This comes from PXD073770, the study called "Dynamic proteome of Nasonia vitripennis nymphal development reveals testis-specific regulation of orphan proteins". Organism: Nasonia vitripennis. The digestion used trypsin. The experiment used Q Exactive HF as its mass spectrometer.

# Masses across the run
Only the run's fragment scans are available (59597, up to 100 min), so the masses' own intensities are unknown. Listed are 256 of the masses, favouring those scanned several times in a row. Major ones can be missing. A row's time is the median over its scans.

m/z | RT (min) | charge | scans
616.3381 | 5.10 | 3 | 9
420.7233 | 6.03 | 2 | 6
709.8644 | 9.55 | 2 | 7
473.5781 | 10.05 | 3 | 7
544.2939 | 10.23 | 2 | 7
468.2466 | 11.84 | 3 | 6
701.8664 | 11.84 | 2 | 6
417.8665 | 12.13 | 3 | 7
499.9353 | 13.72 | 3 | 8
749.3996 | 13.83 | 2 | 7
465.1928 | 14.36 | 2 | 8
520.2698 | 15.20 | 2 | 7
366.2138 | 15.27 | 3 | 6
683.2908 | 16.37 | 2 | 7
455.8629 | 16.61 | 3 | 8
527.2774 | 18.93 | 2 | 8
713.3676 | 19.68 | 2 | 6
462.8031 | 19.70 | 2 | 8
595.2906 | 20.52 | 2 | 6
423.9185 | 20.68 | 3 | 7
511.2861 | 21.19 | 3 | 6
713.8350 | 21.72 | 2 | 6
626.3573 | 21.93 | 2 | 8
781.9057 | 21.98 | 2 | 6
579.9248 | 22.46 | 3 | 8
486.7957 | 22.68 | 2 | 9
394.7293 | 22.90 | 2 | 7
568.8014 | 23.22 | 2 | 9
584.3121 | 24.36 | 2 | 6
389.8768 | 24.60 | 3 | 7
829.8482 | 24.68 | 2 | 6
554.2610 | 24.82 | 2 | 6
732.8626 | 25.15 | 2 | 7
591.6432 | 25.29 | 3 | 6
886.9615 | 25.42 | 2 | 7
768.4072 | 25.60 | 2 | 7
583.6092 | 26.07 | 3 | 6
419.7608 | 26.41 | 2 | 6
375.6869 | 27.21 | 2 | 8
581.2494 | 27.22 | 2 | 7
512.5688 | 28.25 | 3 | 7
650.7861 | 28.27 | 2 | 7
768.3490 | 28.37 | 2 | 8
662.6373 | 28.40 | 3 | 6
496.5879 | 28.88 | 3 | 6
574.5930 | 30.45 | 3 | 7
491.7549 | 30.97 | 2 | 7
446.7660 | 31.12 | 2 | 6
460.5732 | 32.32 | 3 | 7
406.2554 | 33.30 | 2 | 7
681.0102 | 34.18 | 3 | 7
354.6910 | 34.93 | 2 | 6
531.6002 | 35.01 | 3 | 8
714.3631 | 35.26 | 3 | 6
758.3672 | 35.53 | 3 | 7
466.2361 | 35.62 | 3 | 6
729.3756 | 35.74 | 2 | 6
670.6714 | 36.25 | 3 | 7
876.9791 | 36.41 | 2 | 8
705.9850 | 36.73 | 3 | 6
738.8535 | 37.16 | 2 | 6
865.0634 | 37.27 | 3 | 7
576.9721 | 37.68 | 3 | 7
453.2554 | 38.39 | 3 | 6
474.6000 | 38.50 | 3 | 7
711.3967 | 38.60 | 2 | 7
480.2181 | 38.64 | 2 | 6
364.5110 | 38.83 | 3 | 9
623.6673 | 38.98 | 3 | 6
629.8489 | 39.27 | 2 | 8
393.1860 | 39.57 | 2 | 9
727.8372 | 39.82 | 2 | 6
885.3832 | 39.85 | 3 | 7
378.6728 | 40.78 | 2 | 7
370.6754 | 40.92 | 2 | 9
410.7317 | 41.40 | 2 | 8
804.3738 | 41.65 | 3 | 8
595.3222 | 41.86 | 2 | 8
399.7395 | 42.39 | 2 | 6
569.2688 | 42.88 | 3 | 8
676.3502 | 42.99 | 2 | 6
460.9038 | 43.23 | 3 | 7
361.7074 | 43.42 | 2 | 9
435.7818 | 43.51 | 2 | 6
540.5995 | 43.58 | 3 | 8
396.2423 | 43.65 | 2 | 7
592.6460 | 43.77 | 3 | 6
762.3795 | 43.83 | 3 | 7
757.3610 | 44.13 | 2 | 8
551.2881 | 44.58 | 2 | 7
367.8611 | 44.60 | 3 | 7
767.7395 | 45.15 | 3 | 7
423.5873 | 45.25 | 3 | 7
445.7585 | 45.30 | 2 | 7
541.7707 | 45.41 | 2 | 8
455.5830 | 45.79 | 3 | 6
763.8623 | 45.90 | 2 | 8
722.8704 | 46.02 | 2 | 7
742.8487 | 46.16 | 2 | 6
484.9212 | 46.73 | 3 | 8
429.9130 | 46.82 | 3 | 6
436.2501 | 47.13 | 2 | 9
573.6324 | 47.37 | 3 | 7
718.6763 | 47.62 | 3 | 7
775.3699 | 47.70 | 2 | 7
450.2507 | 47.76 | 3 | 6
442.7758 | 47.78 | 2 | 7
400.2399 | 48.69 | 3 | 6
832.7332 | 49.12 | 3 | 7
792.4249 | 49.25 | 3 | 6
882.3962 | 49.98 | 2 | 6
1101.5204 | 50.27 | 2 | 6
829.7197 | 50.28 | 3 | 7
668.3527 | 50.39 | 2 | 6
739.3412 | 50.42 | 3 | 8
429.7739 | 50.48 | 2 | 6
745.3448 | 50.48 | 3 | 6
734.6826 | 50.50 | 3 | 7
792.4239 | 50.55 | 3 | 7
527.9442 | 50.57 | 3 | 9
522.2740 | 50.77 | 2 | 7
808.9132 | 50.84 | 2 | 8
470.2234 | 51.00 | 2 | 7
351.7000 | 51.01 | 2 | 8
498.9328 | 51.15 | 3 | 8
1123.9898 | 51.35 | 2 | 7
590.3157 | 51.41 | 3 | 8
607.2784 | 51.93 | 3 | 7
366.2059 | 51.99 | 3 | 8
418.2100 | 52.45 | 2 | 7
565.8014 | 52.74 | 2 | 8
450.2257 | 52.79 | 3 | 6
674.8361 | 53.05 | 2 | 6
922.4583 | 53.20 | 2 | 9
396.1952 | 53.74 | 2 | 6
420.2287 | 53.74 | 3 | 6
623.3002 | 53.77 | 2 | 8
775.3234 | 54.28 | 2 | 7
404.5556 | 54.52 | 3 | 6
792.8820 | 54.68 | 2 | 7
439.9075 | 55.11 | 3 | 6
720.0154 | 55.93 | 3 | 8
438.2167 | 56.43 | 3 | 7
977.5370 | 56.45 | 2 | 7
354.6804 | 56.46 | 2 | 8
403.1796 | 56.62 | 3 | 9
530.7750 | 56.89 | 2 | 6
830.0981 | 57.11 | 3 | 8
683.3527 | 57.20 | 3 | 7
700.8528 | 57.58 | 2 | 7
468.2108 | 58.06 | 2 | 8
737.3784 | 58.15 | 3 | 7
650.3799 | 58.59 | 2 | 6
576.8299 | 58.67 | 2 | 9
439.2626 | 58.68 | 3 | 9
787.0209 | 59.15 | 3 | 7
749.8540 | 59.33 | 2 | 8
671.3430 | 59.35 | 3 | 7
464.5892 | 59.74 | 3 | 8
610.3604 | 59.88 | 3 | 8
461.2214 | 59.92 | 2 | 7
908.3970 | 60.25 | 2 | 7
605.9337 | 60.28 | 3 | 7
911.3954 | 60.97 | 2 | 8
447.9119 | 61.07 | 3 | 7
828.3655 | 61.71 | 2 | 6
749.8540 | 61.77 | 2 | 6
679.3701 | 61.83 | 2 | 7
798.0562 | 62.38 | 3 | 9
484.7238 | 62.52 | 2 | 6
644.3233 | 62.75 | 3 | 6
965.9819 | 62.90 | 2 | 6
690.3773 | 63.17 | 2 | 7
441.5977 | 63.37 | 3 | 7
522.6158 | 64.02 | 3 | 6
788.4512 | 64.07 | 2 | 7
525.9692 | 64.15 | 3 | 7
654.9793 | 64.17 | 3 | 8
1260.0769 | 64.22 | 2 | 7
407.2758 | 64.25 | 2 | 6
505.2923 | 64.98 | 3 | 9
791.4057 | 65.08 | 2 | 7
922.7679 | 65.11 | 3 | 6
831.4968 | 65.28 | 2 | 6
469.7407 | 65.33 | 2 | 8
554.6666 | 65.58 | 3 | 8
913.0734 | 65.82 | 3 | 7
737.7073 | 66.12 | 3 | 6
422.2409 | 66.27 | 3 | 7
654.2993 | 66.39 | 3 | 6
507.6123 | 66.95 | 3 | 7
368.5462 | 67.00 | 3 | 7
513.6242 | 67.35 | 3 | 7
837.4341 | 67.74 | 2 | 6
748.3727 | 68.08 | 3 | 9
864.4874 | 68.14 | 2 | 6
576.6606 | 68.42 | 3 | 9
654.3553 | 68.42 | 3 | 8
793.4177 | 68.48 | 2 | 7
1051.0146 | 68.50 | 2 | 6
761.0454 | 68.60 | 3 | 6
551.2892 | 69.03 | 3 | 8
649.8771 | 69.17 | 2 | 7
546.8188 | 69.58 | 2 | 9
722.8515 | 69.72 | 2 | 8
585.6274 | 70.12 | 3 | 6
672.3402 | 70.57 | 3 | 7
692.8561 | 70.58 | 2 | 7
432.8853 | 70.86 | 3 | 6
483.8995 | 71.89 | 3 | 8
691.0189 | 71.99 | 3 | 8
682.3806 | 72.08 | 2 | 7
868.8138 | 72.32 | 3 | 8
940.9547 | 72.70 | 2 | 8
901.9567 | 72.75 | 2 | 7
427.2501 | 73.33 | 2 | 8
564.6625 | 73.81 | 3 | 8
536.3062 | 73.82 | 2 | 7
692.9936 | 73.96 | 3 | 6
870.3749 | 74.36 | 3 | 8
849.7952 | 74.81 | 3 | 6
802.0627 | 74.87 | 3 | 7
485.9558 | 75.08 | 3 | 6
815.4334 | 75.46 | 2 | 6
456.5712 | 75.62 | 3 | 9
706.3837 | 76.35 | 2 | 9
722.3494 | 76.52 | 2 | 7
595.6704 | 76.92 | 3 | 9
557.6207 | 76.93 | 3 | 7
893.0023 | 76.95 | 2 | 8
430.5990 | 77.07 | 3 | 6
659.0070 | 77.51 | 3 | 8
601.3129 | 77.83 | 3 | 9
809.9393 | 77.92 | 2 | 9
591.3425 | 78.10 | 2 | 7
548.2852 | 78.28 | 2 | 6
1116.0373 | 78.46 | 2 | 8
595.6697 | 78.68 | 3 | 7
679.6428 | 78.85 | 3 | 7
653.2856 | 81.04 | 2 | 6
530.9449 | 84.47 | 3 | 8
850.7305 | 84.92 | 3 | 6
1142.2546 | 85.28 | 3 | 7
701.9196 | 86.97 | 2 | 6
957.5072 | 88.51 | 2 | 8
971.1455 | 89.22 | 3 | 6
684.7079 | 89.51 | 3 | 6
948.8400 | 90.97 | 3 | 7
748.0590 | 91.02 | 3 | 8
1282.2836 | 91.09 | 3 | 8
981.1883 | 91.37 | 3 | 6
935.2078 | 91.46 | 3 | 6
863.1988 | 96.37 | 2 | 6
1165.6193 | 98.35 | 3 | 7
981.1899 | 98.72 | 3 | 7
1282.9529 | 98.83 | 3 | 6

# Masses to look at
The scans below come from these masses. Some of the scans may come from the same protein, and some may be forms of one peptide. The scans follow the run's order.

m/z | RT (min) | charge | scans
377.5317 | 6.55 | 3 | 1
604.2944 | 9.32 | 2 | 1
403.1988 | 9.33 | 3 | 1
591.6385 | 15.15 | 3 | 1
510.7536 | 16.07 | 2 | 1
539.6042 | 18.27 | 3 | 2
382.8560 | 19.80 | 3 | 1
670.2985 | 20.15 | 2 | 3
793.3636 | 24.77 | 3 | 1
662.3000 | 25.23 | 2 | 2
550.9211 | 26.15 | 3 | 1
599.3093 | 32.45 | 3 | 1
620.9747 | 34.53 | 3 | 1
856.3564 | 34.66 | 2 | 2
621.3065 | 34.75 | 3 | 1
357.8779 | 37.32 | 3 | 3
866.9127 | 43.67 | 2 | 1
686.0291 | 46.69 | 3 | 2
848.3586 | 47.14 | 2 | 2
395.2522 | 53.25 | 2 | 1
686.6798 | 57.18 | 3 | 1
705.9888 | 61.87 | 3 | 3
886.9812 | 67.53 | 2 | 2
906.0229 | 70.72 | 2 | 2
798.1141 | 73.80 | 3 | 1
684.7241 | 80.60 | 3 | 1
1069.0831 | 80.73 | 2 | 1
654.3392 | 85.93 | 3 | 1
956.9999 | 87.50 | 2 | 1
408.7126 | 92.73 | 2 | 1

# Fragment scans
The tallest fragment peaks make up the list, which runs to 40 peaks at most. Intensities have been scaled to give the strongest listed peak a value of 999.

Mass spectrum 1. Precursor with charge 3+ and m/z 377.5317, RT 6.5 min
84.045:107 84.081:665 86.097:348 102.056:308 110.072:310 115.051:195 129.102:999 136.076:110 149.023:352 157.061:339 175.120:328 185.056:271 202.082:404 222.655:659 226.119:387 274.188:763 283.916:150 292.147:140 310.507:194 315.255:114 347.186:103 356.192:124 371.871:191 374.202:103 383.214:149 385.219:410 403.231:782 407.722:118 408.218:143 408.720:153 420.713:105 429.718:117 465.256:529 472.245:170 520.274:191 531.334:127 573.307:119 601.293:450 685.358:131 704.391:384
Best candidate: SNPQLAHHAR [near certain]
Protein: Exportin-4 (A0A7M7J0V0)
Fragment matches:
  84.05 Q-NH3 immonium
  86.10 L/I immonium
  110.07 H immonium
  175.12 y1
  185.06 b2-NH3
  202.08 b2
  310.51 y8^3+
  383.21 y3
  408.22 y7-NH3^2+
  465.26 y8^2+
  520.27 y4
  704.39 y6

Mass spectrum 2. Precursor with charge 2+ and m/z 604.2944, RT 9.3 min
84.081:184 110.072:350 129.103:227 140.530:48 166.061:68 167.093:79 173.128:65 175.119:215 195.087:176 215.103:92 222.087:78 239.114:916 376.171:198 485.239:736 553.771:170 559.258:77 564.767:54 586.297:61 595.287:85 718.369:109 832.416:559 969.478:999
Best candidate: THHNDSELVR [near certain]
Protein: GMP synthase (glutamine-hydrolyzing) (A0A7M7QSJ6)
Fragment matches:
  110.07 H immonium
  175.12 y1
  239.11 b2
  376.17 b3
  485.24 y8^2+
  553.77 y9^2+
  595.29 p-H2O^2+
  718.37 y6
  832.42 y7
  969.48 y8

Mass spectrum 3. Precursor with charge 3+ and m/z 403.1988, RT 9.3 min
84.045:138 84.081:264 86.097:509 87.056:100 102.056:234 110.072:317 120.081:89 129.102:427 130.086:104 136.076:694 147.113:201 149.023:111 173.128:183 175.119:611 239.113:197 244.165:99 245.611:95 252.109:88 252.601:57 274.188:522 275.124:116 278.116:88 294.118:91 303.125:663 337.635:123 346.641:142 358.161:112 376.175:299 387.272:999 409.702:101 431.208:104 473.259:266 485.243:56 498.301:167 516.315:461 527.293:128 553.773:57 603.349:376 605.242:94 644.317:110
Same neutral mass as scan 2, at another charge and at about the same time. Recurring here: that scan's b2, b3, y1, y8^2+ and y9^2+.
Best candidate: THHNDSELVR [near certain]
Protein: GMP synthase (glutamine-hydrolyzing) (A0A7M7QSJ6)
Fragment matches:
  84.05 E-H2O immonium
  86.10 L/I immonium
  87.06 N immonium
  102.06 E immonium
  110.07 H immonium
  175.12 y1
  239.11 b2
  245.61 b4^2+
  252.11 int(HN)
  274.19 y2
  275.12 int(HH)
  294.12 b5-H2O^2+
  303.13 b5^2+
  337.64 b6-H2O^2+
  346.64 b6^2+
  358.16 b3-H2O
  376.18 b3
  387.27 y3
  485.24 y8^2+
  498.30 y4-H2O
  516.32 y4
  553.77 y9^2+
  603.35 y5
  605.24 b5

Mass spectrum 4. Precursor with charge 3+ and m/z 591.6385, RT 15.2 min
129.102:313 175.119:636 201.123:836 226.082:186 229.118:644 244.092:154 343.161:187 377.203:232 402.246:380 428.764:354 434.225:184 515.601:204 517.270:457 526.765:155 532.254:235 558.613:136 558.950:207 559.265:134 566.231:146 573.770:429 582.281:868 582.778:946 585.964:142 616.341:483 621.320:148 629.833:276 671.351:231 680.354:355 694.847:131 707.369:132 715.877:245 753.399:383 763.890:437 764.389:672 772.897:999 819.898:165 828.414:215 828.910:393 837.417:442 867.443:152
Best candidate: VENATSEADRQQLRR [near certain]
Protein: GMP synthase (glutamine-hydrolyzing) (A0A7M7QSJ6)
Fragment matches:
  175.12 y1
  201.12 a2
  229.12 b2
  343.16 b3
  428.76 y6^2+
  515.60 y13^3+
  558.61 y14^3+
  558.95 y14^3+ 13C
  585.96 p-NH3^3+
  621.32 y10-NH3^2+
  629.83 y10^2+
  671.35 y11-H2O^2+
  680.35 y11^2+
  707.37 y12-NH3^2+
  715.88 y12^2+
  763.89 y13-H2O^2+
  764.39 y13-NH3^2+
  772.90 y13^2+
  828.41 y14-H2O^2+
  828.91 y14-NH3^2+
  837.42 y14^2+
Apparently also in the isolation window: ENANHVDLNR, 2+, precursor 591.29. Ions: b2 244.09, y3 402.25, y4 517.27, b5 566.23, y5 616.34, y6 753.40, y7 867.44

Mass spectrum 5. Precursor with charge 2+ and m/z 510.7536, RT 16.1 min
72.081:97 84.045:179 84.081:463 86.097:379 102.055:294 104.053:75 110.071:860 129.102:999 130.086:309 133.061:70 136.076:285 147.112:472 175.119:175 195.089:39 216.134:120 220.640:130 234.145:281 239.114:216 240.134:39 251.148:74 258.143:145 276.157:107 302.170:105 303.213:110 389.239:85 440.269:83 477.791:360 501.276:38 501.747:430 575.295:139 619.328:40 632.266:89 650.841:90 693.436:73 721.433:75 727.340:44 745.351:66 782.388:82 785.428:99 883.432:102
Best candidate: HTYTEIEK [near certain]
Protein: Exportin-4 (A0A7M7J0V0)
Fragment matches:
  84.05 E-H2O immonium
  84.08 K-NH3 immonium
  86.10 L/I immonium
  102.06 E immonium
  110.07 H immonium
  129.10 y1-H2O
  130.09 y1-NH3
  136.08 Y immonium
  147.11 y1
  239.11 b2
  258.14 y2-H2O
  276.16 y2
  389.24 y3
  501.75 p-H2O^2+
  619.33 y5
  632.27 b5
  727.34 b6-H2O
  745.35 b6
  782.39 y6
  883.43 y7

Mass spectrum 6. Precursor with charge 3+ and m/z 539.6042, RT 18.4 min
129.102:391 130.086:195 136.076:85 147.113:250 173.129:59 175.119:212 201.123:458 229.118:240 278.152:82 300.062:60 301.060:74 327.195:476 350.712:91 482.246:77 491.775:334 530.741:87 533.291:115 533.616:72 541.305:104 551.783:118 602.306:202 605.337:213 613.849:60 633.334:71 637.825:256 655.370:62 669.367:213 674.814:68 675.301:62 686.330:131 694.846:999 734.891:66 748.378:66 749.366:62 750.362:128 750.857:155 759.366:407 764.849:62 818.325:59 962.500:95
Compared with scan 4, this peptide measures about 156.10 Da lighter. The peaks in common include scan 4's b2 and y1. Shifted by that mass, divided by the ion's charge: that scan's y6^2+ to 350.71 (y5^2+ here), y10^2+ to 551.78 (y9^2+ here), y11^2+ to 602.31 (y10^2+ here), y12^2+ to 637.83 (y11^2+ here), y13^2+ to 694.85 (y12^2+ here).
Best candidate: VENATSEADRQQLR [near certain]
Protein: GMP synthase (glutamine-hydrolyzing) (A0A7M7QSJ6)
Fragment matches:
  175.12 y1
  201.12 a2
  229.12 b2
  350.71 y5^2+
  551.78 y9^2+
  602.31 y10^2+
  637.83 y11^2+
  686.33 y12-NH3^2+
  694.85 y12^2+
  750.36 y13-H2O^2+
  750.86 y13-NH3^2+
  759.37 y13^2+

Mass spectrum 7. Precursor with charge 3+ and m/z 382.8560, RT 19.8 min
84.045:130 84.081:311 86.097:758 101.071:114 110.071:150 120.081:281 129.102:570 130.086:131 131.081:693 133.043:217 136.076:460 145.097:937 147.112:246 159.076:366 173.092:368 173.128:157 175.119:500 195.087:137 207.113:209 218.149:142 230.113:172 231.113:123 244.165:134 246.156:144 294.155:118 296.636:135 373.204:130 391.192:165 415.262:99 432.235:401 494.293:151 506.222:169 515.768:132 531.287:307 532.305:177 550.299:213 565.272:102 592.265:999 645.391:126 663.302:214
Best candidate: VGHVFTDSER [very likely]
Protein: Exportin-4 (A0A7M7J0V0)
Fragment matches:
  84.05 E-H2O immonium
  110.07 H immonium
  120.08 F immonium
  129.10 a2
  175.12 y1
  294.16 b3
  391.19 y3
  506.22 y4

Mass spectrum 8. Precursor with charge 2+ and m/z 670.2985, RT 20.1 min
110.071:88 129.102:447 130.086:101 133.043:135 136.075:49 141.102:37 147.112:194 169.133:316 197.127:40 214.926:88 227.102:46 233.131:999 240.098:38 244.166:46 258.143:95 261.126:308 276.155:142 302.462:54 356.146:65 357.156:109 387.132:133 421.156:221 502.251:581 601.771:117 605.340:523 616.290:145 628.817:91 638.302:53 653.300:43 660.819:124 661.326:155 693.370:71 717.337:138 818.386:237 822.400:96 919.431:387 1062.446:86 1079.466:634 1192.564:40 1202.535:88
Best candidate: M[Oxidation]LC[Carbamidomethyl]TTTNPEEK [near certain]
Protein: GMP synthase (glutamine-hydrolyzing) (A0A7M7QSJ6)
Fragment matches:
  129.10 y1-H2O
  130.09 y1-NH3
  133.04 C(cam) immonium
  147.11 y1
  197.13 b2-CH4SO
  227.10 int(PE)
  233.13 a2
  258.14 y2-H2O
  261.13 b2
  276.16 y2
  356.15 int(PEE)
  357.16 b3-CH4SO
  421.16 b3
  502.25 y4
  616.29 y5
  717.34 y6
  818.39 y7
  919.43 y8
  1062.45 y9-NH3
  1079.47 y9
  1192.56 y10

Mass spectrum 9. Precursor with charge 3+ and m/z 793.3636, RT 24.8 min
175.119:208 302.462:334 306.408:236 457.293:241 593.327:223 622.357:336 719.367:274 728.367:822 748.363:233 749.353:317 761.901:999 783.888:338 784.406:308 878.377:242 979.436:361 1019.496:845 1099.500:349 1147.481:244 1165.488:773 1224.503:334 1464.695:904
Best candidate: GAGGKELNNEEIDATEEDDRSK selected as M+1 [toss-up]
Protein: Exportin-4 (A0A7M7J0V0), if the peptide is right
Fragment matches:
  749.35 y6
  878.38 y7
  979.44 y8
  1099.50 b11
  1147.48 y10-H2O
  1165.49 y10

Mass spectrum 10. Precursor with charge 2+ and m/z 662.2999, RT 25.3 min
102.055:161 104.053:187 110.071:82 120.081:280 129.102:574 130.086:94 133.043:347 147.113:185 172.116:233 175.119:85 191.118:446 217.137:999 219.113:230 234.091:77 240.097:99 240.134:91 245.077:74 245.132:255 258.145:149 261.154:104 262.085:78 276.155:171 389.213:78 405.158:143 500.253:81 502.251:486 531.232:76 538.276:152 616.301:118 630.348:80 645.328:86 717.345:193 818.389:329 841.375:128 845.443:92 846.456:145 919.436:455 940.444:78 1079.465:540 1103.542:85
Compared with scan 8, the neutral mass is about 16.00 Da lighter. Shared peaks include that scan's y1, y2, y4, y6, y7, y8 and y9. Shifted by that mass: that scan's b2 to 245.13, b3 to 405.16.
Best candidate: MLC[Carbamidomethyl]TTTNPEEK [near certain]
Protein: GMP synthase (glutamine-hydrolyzing) (A0A7M7QSJ6)
Fragment matches:
  102.06 E immonium
  104.05 M immonium
  129.10 y1-H2O
  130.09 y1-NH3
  133.04 C(cam) immonium
  147.11 y1
  217.14 a2
  234.09 int(C[Carbamidomethyl]T-CO)
  245.13 b2
  258.15 y2-H2O
  262.09 int(C[Carbamidomethyl]T)
  276.16 y2
  405.16 b3
  502.25 y4
  531.23 y9-H2O^2+
  717.35 y6
  818.39 y7
  919.44 y8
  1079.47 y9

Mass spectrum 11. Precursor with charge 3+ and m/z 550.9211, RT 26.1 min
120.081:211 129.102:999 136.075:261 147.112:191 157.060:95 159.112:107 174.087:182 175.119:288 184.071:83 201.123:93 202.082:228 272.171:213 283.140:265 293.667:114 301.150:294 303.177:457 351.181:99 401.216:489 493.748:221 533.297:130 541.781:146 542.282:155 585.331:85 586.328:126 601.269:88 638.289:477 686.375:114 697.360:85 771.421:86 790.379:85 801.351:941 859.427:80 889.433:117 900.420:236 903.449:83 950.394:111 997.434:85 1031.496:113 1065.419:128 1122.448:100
Best candidate: WREEFSDDGKPER [near certain]
Protein: Another transcription unit protein (A0A7M7HGB9)
Fragment matches:
  120.08 F immonium
  175.12 y1
  293.67 y5^2+
  301.15 int(DGK)
  351.18 y6^2+
  401.22 y3
  586.33 y5
  601.27 b4
  950.39 b7
  1065.42 b8
  1122.45 b9

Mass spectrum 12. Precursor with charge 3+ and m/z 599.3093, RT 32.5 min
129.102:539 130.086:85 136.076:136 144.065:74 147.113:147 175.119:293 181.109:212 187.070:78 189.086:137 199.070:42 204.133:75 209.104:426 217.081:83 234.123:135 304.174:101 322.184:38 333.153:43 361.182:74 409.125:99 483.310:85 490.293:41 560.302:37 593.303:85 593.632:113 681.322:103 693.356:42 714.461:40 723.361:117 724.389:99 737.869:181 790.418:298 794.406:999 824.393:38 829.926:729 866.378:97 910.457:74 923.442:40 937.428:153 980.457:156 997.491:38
Best candidate: HALLNRVENATSEADR [very likely]
Protein: GMP synthase (glutamine-hydrolyzing) (A0A7M7QSJ6)
Fragment matches:
  175.12 y1
  181.11 a2
  187.07 int(AD)
  189.09 int(TS)
  199.07 int(SE-H2O)
  209.10 b2
  217.08 int(SE)
  304.17 b3-H2O
  322.18 b3
  361.18 y3
  593.30 p-H2O^3+
  593.63 p-NH3^3+
  681.32 y12^2+
  737.87 y13^2+
  794.41 y14^2+
  829.93 y15^2+

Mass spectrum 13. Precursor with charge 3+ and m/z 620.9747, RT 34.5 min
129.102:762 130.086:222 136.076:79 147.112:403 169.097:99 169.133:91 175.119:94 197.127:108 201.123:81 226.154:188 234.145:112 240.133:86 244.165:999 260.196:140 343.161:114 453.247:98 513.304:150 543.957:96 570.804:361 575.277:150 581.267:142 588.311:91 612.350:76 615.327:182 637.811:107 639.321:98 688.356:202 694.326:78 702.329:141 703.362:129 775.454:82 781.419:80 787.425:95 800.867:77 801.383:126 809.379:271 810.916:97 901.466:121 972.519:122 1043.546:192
Best candidate: KEGREDGQFNIEVDPK [very likely]
Protein: GMP synthase (glutamine-hydrolyzing) (A0A7M7QSJ6)
Fragment matches:
  129.10 y1-H2O
  130.09 y1-NH3
  147.11 y1
  226.15 y2-H2O
  240.13 b2-H2O
  244.17 y2
  581.27 b10^2+
  637.81 b11^2+
  702.33 b12^2+
  800.87 b14-NH3^2+
  809.38 b14^2+

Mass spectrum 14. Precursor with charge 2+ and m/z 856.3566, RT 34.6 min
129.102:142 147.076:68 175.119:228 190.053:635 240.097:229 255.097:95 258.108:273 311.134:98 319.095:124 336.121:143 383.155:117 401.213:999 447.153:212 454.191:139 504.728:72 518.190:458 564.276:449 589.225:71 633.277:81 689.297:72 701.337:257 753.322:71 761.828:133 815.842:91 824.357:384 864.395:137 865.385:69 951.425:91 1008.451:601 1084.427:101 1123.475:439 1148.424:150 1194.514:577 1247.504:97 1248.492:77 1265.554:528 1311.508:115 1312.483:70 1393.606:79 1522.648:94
Best candidate: [Acetyl]-M[Oxidation]EQAADGSYHYPER [near certain]
Protein: GMP synthase (glutamine-hydrolyzing) (A0A7M7QSJ6)
Fragment matches:
  175.12 y1
  190.05 b1
  240.10 int(EQ-H2O)
  255.10 b2-CH4SO
  258.11 int(EQ)
  319.10 b2
  383.16 b3-CH4SO
  401.21 y3
  447.15 b3
  454.19 b4-CH4SO
  504.73 y8^2+
  518.19 b4
  564.28 y4
  589.23 b5
  633.28 y11^2+
  701.34 y5
  753.32 y13-NH3^2+
  761.83 y13^2+
  824.36 p-CH4SO^2+
  864.40 y6
  951.43 y7
  1008.45 y8
  1084.43 b10-CH4SO
  1123.48 y9
  1148.42 b10
  1194.51 y10
  1265.55 y11
  1393.61 y12
  1522.65 y13

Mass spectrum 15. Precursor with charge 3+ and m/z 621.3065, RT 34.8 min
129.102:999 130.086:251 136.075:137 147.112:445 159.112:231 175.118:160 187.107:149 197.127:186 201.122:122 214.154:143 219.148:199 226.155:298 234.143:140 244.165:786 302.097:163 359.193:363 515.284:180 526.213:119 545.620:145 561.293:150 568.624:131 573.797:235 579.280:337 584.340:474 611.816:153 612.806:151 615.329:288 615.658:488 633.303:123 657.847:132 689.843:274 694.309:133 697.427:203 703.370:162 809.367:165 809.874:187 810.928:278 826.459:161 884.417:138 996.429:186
Best candidate: KEGREDGQFNIEVDPK selected as M+1 [toss-up]; KEGREDGQFN[Deamidated]IEVDPK [long shot]
The 1 Da shift has two readings: isotope or deamidation.
Protein: GMP synthase (glutamine-hydrolyzing) (A0A7M7QSJ6), if the peptide is right
Fragment matches for the first candidate:
  129.10 y1-H2O
  130.09 y1-NH3
  147.11 y1
  226.16 y2-H2O
  244.17 y2
  302.10 int(EDG)
  359.19 y3
  573.80 y10^2+
  809.37 b14^2+
  809.87 b14^2+ 13C

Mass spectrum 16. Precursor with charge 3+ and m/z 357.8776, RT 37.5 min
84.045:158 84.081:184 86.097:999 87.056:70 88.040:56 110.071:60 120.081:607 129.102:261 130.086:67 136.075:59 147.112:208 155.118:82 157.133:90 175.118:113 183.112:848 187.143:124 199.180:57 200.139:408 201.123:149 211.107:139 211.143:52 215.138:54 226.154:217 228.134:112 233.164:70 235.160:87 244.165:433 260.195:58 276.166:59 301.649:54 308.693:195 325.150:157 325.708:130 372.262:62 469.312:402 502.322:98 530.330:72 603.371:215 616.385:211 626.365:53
Best candidate: EVNIFPKPK [near certain]
Protein: GMP synthase (glutamine-hydrolyzing) (A0A7M7QSJ6)
Fragment matches:
  84.05 E-H2O immonium
  84.08 K-NH3 immonium
  86.10 L/I immonium
  87.06 N immonium
  120.08 F immonium
  129.10 y1-H2O
  130.09 y1-NH3
  147.11 y1
  200.14 int(NI-CO)
  201.12 a2
  211.11 b2-H2O
  226.15 y2-H2O
  228.13 int(NI)
  235.16 y4^2+
  244.17 y2
  308.69 y5^2+
  325.15 b3-H2O
  372.26 y3
  469.31 y4
  616.39 y5

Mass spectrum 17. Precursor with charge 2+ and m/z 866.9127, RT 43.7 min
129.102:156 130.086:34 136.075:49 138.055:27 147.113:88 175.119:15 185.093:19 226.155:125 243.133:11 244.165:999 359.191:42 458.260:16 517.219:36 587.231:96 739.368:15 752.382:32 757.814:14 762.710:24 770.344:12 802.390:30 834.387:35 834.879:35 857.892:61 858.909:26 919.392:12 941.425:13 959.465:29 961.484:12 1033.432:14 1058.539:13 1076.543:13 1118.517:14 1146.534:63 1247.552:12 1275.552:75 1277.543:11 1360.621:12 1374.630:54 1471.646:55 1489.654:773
Relative to scan 13, this peptide measures about 128.09 Da lighter. The peaks in common include that scan's y1 and y2. Moved by the same mass, divided by the ion's charge: scan 13's b10^2+ to 517.22 (b9^2+ here).
Best candidate: EGREDGQFNIEVDPK [near certain]
Protein: GMP synthase (glutamine-hydrolyzing) (A0A7M7QSJ6)
Fragment matches:
  129.10 y1-H2O
  130.09 y1-NH3
  147.11 y1
  226.16 y2-H2O
  243.13 int(IE)
  244.17 y2
  359.19 y3
  458.26 y4
  517.22 b9^2+
  587.23 b5
  802.39 y14^2+
  857.89 p-H2O^2+
  919.39 b8
  961.48 y8
  1033.43 b9
  1118.52 a10
  1146.53 b10
  1275.55 b11
  1374.63 b12
  1471.65 b13-H2O
  1489.65 b13

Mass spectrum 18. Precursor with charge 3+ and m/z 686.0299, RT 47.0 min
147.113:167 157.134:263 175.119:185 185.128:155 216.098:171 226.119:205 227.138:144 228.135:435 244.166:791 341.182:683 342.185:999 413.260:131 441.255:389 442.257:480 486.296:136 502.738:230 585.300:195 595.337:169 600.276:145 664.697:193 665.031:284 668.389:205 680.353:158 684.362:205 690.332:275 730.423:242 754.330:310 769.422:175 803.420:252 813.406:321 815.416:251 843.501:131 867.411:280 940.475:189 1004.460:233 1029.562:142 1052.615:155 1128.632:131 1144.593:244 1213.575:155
Best candidate: ALNKDQVIAVHINNGFM[Oxidation]R [very likely]
Protein: GMP synthase (glutamine-hydrolyzing) (A0A7M7QSJ6)
Fragment matches:
  157.13 a2
  175.12 y1
  185.13 b2
  502.74 y8^2+
  595.34 b11^2+
  664.70 p-CH4SO^3+
  665.03 p-CH4SO^3+ 13C
  680.35 p-NH3^3+
  690.33 y6-CH4SO
  754.33 y6
  769.42 b7
  803.42 y7-CH4SO
  815.42 y14^2+
  867.41 y7
  940.48 y8-CH4SO
  1004.46 y8
  1052.62 b10
Apparently also in the isolation window: KNDINVEVDADLNLNNKK, 3+, precursor 686.03. Ions: y1 147.11, b5 585.30, b6 684.36, y6 730.42, b7 813.41, y7 843.50, y9 1029.56, y10 1144.59, b11 1213.58

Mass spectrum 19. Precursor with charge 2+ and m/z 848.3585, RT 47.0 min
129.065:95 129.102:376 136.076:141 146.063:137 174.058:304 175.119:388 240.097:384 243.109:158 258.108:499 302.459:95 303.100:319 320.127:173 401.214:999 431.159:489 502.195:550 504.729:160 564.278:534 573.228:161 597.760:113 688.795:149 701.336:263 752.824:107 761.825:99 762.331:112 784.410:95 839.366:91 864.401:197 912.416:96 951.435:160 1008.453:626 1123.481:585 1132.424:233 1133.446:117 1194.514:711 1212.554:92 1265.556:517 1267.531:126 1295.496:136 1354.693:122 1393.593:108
Relative to scan 14, this peptide measures about 16.00 Da lighter. Recurring here: scan 14's y7, y8, y8^2+, y9, y10, y11, y12 and y13^2+. Moved by the same mass: that scan's b1 to 174.06, b2 to 303.10, b3 to 431.16, b4 to 502.20, b5 to 573.23.
Best candidate: [Acetyl]-MEQAADGSYHYPER [near certain]
Protein: GMP synthase (glutamine-hydrolyzing) (A0A7M7QSJ6)
Fragment matches:
  136.08 Y immonium
  146.06 a1
  174.06 b1
  175.12 y1
  240.10 int(EQ-H2O)
  258.11 int(EQ)
  303.10 b2
  401.21 y3
  431.16 b3
  502.20 b4
  504.73 y8^2+
  564.28 y4
  573.23 b5
  597.76 y10^2+
  688.80 y12-NH3^2+
  701.34 y5
  752.82 y13-H2O^2+
  761.83 y13^2+
  762.33 y13^2+ 13C
  864.40 y6
  951.44 y7
  1008.45 y8
  1123.48 y9
  1132.42 b10
  1194.51 y10
  1265.56 y11
  1295.50 b11
  1393.59 y12

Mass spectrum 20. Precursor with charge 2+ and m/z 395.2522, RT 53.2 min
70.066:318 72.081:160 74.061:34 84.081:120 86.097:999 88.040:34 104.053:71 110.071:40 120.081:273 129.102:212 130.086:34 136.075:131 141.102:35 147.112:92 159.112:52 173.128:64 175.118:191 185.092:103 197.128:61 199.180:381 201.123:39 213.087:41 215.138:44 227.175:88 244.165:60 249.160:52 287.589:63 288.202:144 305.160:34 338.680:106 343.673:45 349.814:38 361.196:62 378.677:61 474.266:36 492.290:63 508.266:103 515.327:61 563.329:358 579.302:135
Best candidate: LIAAVFR [very likely]
Protein: Exportin-4 (A0A7M7J0V0)
Fragment matches:
  72.08 V immonium
  86.10 L/I immonium
  120.08 F immonium
  175.12 y1
  199.18 a2
  227.18 b2
  305.16 y2-NH3
  492.29 y4
  563.33 y5

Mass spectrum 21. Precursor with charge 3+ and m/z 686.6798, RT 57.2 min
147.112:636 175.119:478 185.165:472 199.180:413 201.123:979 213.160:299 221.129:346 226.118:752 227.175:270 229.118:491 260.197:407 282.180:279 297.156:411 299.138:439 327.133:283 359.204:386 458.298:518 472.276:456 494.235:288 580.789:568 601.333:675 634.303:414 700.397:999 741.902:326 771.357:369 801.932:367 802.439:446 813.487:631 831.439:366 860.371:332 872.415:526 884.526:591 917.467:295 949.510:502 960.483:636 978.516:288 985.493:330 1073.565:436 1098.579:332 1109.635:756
Best candidate: DLEKDQMVLLTHGDSIDK selected as M+1 [very likely]
Protein: GMP synthase (glutamine-hydrolyzing) (A0A7M7QSJ6)
Fragment matches:
  147.11 y1
  201.12 a2
  229.12 b2
  634.30 y6
  771.36 y7
  860.37 b7
  872.42 y8
  985.49 y9
  1098.58 y10

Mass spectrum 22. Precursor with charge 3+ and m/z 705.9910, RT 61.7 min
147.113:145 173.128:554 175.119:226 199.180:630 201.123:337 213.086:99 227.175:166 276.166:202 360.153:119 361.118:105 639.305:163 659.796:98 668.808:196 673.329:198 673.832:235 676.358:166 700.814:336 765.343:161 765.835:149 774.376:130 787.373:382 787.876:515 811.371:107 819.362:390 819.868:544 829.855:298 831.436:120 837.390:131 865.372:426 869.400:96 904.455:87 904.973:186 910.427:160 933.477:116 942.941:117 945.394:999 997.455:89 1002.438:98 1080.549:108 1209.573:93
Best candidate: IIC[Carbamidomethyl]AEEPFMDRDFSETR [near certain]
Protein: GMP synthase (glutamine-hydrolyzing) (A0A7M7QSJ6)
Fragment matches:
  175.12 y1
  199.18 a2
  227.18 b2
  276.17 y2
  361.12 int(C[Carbamidomethyl]AE)
  639.31 y5
  700.81 y11^2+
  765.34 y12^2+
  829.86 y13^2+
  865.37 y14^2+
  910.43 y7
  945.39 y15^2+

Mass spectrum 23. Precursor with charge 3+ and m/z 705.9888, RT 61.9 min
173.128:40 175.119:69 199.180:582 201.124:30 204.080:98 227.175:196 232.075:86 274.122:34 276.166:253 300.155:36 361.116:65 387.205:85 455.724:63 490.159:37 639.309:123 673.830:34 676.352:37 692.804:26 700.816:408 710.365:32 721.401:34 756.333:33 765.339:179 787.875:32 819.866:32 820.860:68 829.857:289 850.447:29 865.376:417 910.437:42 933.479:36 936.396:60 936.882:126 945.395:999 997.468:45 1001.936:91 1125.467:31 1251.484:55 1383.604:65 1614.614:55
The same precursor as scan 22 and at about the same time. Shared peaks include scan 22's y2, y5, y7, y11^2+, y12^2+, y13^2+, y14^2+ and y15^2+.
Best candidate: IIC[Carbamidomethyl]AEEPFMDRDFSETR [near certain]
Protein: GMP synthase (glutamine-hydrolyzing) (A0A7M7QSJ6)
Fragment matches:
  175.12 y1
  199.18 a2
  204.08 int(C[Carbamidomethyl]A-CO)
  227.18 b2
  232.08 int(C[Carbamidomethyl]A)
  274.12 int(IC[Carbamidomethyl])
  276.17 y2
  361.12 int(C[Carbamidomethyl]AE)
  387.21 b3
  455.72 y7^2+
  490.16 int(C[Carbamidomethyl]AEE)
  639.31 y5
  700.82 y11^2+
  756.33 y12-H2O^2+
  765.34 y12^2+
  820.86 y13-H2O^2+
  829.86 y13^2+
  865.38 y14^2+
  910.44 y7
  936.40 y15-H2O^2+
  936.88 y15-NH3^2+
  945.40 y15^2+
  1001.94 y16^2+
  1383.60 y11-NH3

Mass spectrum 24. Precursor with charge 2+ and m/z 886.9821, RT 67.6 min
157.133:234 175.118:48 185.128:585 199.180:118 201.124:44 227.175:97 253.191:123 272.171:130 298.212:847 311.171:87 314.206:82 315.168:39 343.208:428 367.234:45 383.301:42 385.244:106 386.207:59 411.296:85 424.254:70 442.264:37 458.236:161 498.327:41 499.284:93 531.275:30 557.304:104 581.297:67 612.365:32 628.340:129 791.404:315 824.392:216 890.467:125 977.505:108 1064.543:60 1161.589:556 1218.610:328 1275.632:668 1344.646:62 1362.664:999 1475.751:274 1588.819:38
Best candidate: AIIISGGPSSVYAVDAPR [near certain]
Protein: GMP synthase (glutamine-hydrolyzing) (A0A7M7QSJ6)
Fragment matches:
  157.13 a2
  175.12 y1
  185.13 b2
  199.18 int(II-CO)
  201.12 int(IS)
  227.18 int(II)
  272.17 y2
  298.21 b3
  314.21 int(IIS)
  315.17 int(ISGG)
  343.21 y3
  383.30 a4
  411.30 b4
  458.24 y4
  498.33 b5
  557.30 y5
  581.30 y11^2+
  612.37 b7
  628.34 y6
  791.40 y7
  890.47 y8
  977.51 y9
  1064.54 y10
  1161.59 y11
  1218.61 y12
  1275.63 y13
  1344.65 y14-H2O
  1362.66 y14
  1475.75 y15
  1588.82 y16

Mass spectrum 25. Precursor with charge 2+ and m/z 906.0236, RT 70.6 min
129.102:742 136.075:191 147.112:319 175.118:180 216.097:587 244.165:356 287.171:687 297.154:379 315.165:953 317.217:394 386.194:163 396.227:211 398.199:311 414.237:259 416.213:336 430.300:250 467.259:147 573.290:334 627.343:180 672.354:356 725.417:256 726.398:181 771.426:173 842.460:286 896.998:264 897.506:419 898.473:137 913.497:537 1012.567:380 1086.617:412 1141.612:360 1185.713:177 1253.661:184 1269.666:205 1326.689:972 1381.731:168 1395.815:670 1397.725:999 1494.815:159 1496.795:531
Best candidate: KGETPLVEQSLAQIGIK [very likely]
Protein: GMP synthase (glutamine-hydrolyzing) (A0A7M7QSJ6)
Fragment matches:
  129.10 y1-H2O
  147.11 y1
  287.17 a3
  297.15 b3-H2O
  315.17 b3
  317.22 y3
  398.20 b4-H2O
  416.21 b4
  430.30 y4
  627.34 b12^2+
  725.42 b7
  897.51 p-NH3^2+
  1086.62 y10
  1253.66 b12
  1381.73 b13
  1395.82 y13
  1494.82 b14
Apparently also in the isolation window: SAGVVAGQEVAAVVAEEPK, 2+, precursor 905.98. Ions: b3 216.10, y2 244.17, b5 414.24, y5 573.29, y6 672.35, y7 771.43, y8 842.46, y9 913.50, y10 1012.57, y11 1141.61, y12 1269.67, y13 1326.69, y14 1397.73, y15 1496.80

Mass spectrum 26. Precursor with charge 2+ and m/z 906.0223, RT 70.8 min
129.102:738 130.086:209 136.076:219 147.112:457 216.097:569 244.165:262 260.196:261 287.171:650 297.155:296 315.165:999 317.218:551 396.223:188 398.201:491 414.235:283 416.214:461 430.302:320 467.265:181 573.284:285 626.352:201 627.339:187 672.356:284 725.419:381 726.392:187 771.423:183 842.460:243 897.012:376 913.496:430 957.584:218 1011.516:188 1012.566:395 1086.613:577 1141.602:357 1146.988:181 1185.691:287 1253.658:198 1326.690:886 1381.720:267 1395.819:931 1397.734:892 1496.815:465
Same precursor as scan 25 and at about the same time. The peaks in common include that scan's b7, b12^2+, b13, y1, y3, y4, y10 and y13.
Best candidate: KGETPLVEQSLAQIGIK [very likely]
Protein: GMP synthase (glutamine-hydrolyzing) (A0A7M7QSJ6)
Fragment matches:
  129.10 y1-H2O
  130.09 y1-NH3
  147.11 y1
  260.20 y2
  287.17 a3
  297.16 b3-H2O
  315.17 b3
  317.22 y3
  398.20 b4-H2O
  416.21 b4
  430.30 y4
  626.35 b6
  627.34 b12^2+
  725.42 b7
  897.01 p-H2O^2+
  1086.61 y10
  1185.69 y11
  1381.72 b13
  1395.82 y13
Apparently also in the isolation window: SAGVVAGQEVAAVVAEEPK, 2+, precursor 905.98. Ions: b3 216.10, y2 244.17, b5 414.24, y5 573.28, y6 672.36, y7 771.42, y8 842.46, y9 913.50, y10 1012.57, y11 1141.60, y13 1326.69, y14 1397.73

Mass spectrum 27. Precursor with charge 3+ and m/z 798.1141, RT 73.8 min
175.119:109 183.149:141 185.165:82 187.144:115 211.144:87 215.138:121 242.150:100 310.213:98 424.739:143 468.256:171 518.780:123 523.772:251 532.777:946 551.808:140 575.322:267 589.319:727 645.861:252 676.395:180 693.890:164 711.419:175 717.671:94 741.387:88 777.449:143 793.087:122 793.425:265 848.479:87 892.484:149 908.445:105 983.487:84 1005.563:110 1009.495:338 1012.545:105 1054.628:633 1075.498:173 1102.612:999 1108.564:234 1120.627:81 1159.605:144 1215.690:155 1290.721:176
Best candidate: VRELNVHSEILPLDTPAFTLK [near certain]
Protein: GMP synthase (glutamine-hydrolyzing) (A0A7M7QSJ6)
Fragment matches:
  183.15 int(LP-CO)
  187.14 int(TL-CO)
  211.14 int(LP)
  215.14 int(TL)
  424.74 b7^2+
  468.26 b8^2+
  523.77 b9-H2O^2+
  532.78 b9^2+
  551.81 y10^2+
  589.32 b10^2+
  645.86 b11^2+
  676.40 y6
  711.42 b6
  777.45 y7
  848.48 b7
  892.48 y8
  1005.56 y9
  1102.61 y10
  1159.61 b10-H2O
  1215.69 y11
  1290.72 b11
Apparently also in the isolation window: QRLDVELGTFKVTDAYEAAIR, 3+, precursor 799.09. Ions: y1 175.12, b6 741.39, y8 908.45, y9 1009.50, b9 1012.55, y10 1108.56

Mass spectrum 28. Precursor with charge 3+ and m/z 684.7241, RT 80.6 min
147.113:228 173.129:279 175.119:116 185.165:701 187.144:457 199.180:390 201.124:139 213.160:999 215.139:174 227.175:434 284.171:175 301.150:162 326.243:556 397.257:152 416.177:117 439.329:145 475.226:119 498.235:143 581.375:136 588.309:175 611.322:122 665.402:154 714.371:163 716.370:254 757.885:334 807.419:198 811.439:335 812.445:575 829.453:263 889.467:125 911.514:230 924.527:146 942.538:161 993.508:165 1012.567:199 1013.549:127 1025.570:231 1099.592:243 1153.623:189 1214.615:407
Best candidate: VLLLVSGGVDSTVC[Carbamidomethyl]AALLHK [near certain]
Protein: GMP synthase (glutamine-hydrolyzing) (A0A7M7QSJ6)
Fragment matches:
  147.11 y1
  173.13 int(TV-CO)
  185.17 a2
  199.18 int(LL-CO)
  201.12 int(TV)
  213.16 b2
  227.18 int(LL)
  284.17 y2
  301.15 int(VSGG)
  326.24 b3
  397.26 y3
  439.33 b4
  581.38 y5
  714.37 y14^2+
  757.89 y15^2+
  807.42 y16^2+
  812.45 y7
  911.51 y8
  1012.57 y9
  1099.59 y10
  1214.62 y11

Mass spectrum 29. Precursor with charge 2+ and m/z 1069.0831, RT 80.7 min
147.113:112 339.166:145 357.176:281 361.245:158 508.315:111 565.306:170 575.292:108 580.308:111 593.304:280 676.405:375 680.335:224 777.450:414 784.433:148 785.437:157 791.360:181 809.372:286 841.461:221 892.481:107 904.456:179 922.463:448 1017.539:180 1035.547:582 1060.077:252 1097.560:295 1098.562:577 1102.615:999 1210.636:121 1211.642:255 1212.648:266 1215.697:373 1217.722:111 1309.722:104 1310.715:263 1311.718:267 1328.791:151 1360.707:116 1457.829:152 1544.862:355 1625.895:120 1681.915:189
Relative to scan 27, the neutral mass is about 255.17 Da lighter. Shared peaks include scan 27's y6, y7, y8, y10 and y11. Moved by the same mass: that scan's b7 to 593.30 (b5 here), b11 to 1035.55 (b9 here).
Best candidate: ELNVHSEILPLDTPAFTLK [near certain]
Protein: GMP synthase (glutamine-hydrolyzing) (A0A7M7QSJ6)
Fragment matches:
  147.11 y1
  339.17 b3-H2O
  357.18 b3
  361.25 y3
  508.32 y4
  565.31 a5
  575.29 b5-H2O
  593.30 b5
  676.41 y6
  680.34 b6
  777.45 y7
  791.36 b7-H2O
  809.37 b7
  841.46 y15^2+
  892.48 y8
  904.46 b8-H2O
  922.46 b8
  1017.54 b9-H2O
  1035.55 b9
  1060.08 p-H2O^2+
  1102.62 y10
  1215.70 y11
  1328.79 y12
  1360.71 b12
  1457.83 y13
  1544.86 y14
  1681.92 y15

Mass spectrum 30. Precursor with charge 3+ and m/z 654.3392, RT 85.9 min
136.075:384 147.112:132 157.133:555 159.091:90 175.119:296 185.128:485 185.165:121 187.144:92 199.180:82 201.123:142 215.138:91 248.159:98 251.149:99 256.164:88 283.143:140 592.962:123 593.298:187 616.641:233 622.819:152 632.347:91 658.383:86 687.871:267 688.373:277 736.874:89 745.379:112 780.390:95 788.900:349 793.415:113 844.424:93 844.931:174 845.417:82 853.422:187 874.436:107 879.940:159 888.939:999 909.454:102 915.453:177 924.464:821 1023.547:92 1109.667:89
Best candidate: unidentified

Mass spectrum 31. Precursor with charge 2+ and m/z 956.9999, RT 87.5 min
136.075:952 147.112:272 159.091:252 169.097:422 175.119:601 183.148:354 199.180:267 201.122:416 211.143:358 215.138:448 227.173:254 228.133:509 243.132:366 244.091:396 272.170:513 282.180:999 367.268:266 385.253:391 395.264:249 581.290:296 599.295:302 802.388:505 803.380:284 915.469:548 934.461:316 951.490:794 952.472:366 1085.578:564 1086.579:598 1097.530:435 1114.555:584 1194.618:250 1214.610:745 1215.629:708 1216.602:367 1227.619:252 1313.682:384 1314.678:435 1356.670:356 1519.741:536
Best candidate: EILNEVEGLIMNGDLPR selected as M+1 [near certain]
Protein: Exportin-4 (A0A7M7J0V0)
Fragment matches:
  175.12 y1
  215.14 a2
  243.13 b2
  272.17 y2
  385.25 y3
  581.29 b5-H2O
  599.30 b5
  802.39 y7
  915.47 y8
  1085.58 y10
  1086.58 y10 13C
  1214.61 y11
  1313.68 y12
  1314.68 y12 13C

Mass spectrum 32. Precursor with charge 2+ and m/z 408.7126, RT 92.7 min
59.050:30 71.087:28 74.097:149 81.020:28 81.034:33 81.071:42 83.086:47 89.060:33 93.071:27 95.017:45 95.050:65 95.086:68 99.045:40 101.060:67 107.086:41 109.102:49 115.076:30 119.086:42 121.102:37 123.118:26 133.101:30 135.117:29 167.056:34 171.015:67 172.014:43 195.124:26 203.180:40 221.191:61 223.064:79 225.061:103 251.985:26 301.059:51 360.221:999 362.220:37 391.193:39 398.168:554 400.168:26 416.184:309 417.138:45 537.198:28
Best candidate: unidentified

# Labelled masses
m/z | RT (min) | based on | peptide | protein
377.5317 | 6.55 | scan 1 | SNPQLAHHAR | Exportin-4 (A0A7M7J0V0)
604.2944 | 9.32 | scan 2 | THHNDSELVR | GMP synthase (glutamine-hydrolyzing) (A0A7M7QSJ6)
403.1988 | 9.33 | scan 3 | THHNDSELVR | GMP synthase (glutamine-hydrolyzing) (A0A7M7QSJ6)
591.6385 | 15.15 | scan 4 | VENATSEADRQQLRR | GMP synthase (glutamine-hydrolyzing) (A0A7M7QSJ6)
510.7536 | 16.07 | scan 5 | HTYTEIEK | Exportin-4 (A0A7M7J0V0)
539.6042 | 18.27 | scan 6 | VENATSEADRQQLR | GMP synthase (glutamine-hydrolyzing) (A0A7M7QSJ6)
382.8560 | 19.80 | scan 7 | VGHVFTDSER | Exportin-4 (A0A7M7J0V0)
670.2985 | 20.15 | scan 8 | M[Oxidation]LC[Carbamidomethyl]TTTNPEEK | GMP synthase (glutamine-hydrolyzing) (A0A7M7QSJ6)
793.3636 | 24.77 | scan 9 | GAGGKELNNEEIDATEEDDRSK selected as M+1 (uncertain) | Exportin-4 (A0A7M7J0V0), if the peptide is right
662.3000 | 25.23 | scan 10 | MLC[Carbamidomethyl]TTTNPEEK | GMP synthase (glutamine-hydrolyzing) (A0A7M7QSJ6)
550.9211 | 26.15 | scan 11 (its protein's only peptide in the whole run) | WREEFSDDGKPER | Another transcription unit protein (A0A7M7HGB9) (rests on one peptide)
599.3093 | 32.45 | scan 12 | HALLNRVENATSEADR | GMP synthase (glutamine-hydrolyzing) (A0A7M7QSJ6)
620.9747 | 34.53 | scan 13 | KEGREDGQFNIEVDPK | GMP synthase (glutamine-hydrolyzing) (A0A7M7QSJ6)
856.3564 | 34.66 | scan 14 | [Acetyl]-M[Oxidation]EQAADGSYHYPER | GMP synthase (glutamine-hydrolyzing) (A0A7M7QSJ6)
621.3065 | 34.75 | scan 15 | KEGREDGQFNIEVDPK selected as M+1 (uncertain) | GMP synthase (glutamine-hydrolyzing) (A0A7M7QSJ6), if the peptide is right
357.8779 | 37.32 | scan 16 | EVNIFPKPK | GMP synthase (glutamine-hydrolyzing) (A0A7M7QSJ6)
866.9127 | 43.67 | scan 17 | EGREDGQFNIEVDPK | GMP synthase (glutamine-hydrolyzing) (A0A7M7QSJ6)
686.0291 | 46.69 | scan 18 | ALNKDQVIAVHINNGFM[Oxidation]R | GMP synthase (glutamine-hydrolyzing) (A0A7M7QSJ6)
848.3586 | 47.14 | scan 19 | [Acetyl]-MEQAADGSYHYPER | GMP synthase (glutamine-hydrolyzing) (A0A7M7QSJ6)
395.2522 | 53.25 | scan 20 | LIAAVFR | Exportin-4 (A0A7M7J0V0)
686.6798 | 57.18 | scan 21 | DLEKDQMVLLTHGDSIDK selected as M+1 | GMP synthase (glutamine-hydrolyzing) (A0A7M7QSJ6)
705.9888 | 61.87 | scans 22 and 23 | IIC[Carbamidomethyl]AEEPFMDRDFSETR | GMP synthase (glutamine-hydrolyzing) (A0A7M7QSJ6)
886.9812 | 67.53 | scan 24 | AIIISGGPSSVYAVDAPR | GMP synthase (glutamine-hydrolyzing) (A0A7M7QSJ6)
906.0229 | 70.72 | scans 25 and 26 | KGETPLVEQSLAQIGIK | GMP synthase (glutamine-hydrolyzing) (A0A7M7QSJ6)
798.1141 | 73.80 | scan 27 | VRELNVHSEILPLDTPAFTLK | GMP synthase (glutamine-hydrolyzing) (A0A7M7QSJ6)
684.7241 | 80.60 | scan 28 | VLLLVSGGVDSTVC[Carbamidomethyl]AALLHK | GMP synthase (glutamine-hydrolyzing) (A0A7M7QSJ6)
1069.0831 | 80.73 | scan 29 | ELNVHSEILPLDTPAFTLK | GMP synthase (glutamine-hydrolyzing) (A0A7M7QSJ6)
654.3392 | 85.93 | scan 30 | not assigned | -
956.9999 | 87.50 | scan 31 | EILNEVEGLIMNGDLPR selected as M+1 | Exportin-4 (A0A7M7J0V0)
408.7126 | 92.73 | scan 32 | not assigned | -

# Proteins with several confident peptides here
- Scans 1, 5, 7, 20 and 31: 5 peptides of Exportin-4 (A0A7M7J0V0). These scans cover residues 131-147, 285-294, 604-610, 750-759 and 1014-1021 of its 1129 residues. Scan 9 may belong here too.
- Scans 2, 3, 4, 6, 8, 10, 12, 13, 14, 16, 17, 18, 19, 21, 22, 23, 24, 25, 26, 27, 28 and 29: 17 peptides of GMP synthase (glutamine-hydrolyzing) (A0A7M7QSJ6). These scans cover residues 1-14, 49-69, 75-92, 125-140, 146-163, 243-297, 351-359, 363-373, 427-436, 484-500 and 517-537 of its 734 residues. Scan 15 may belong here too.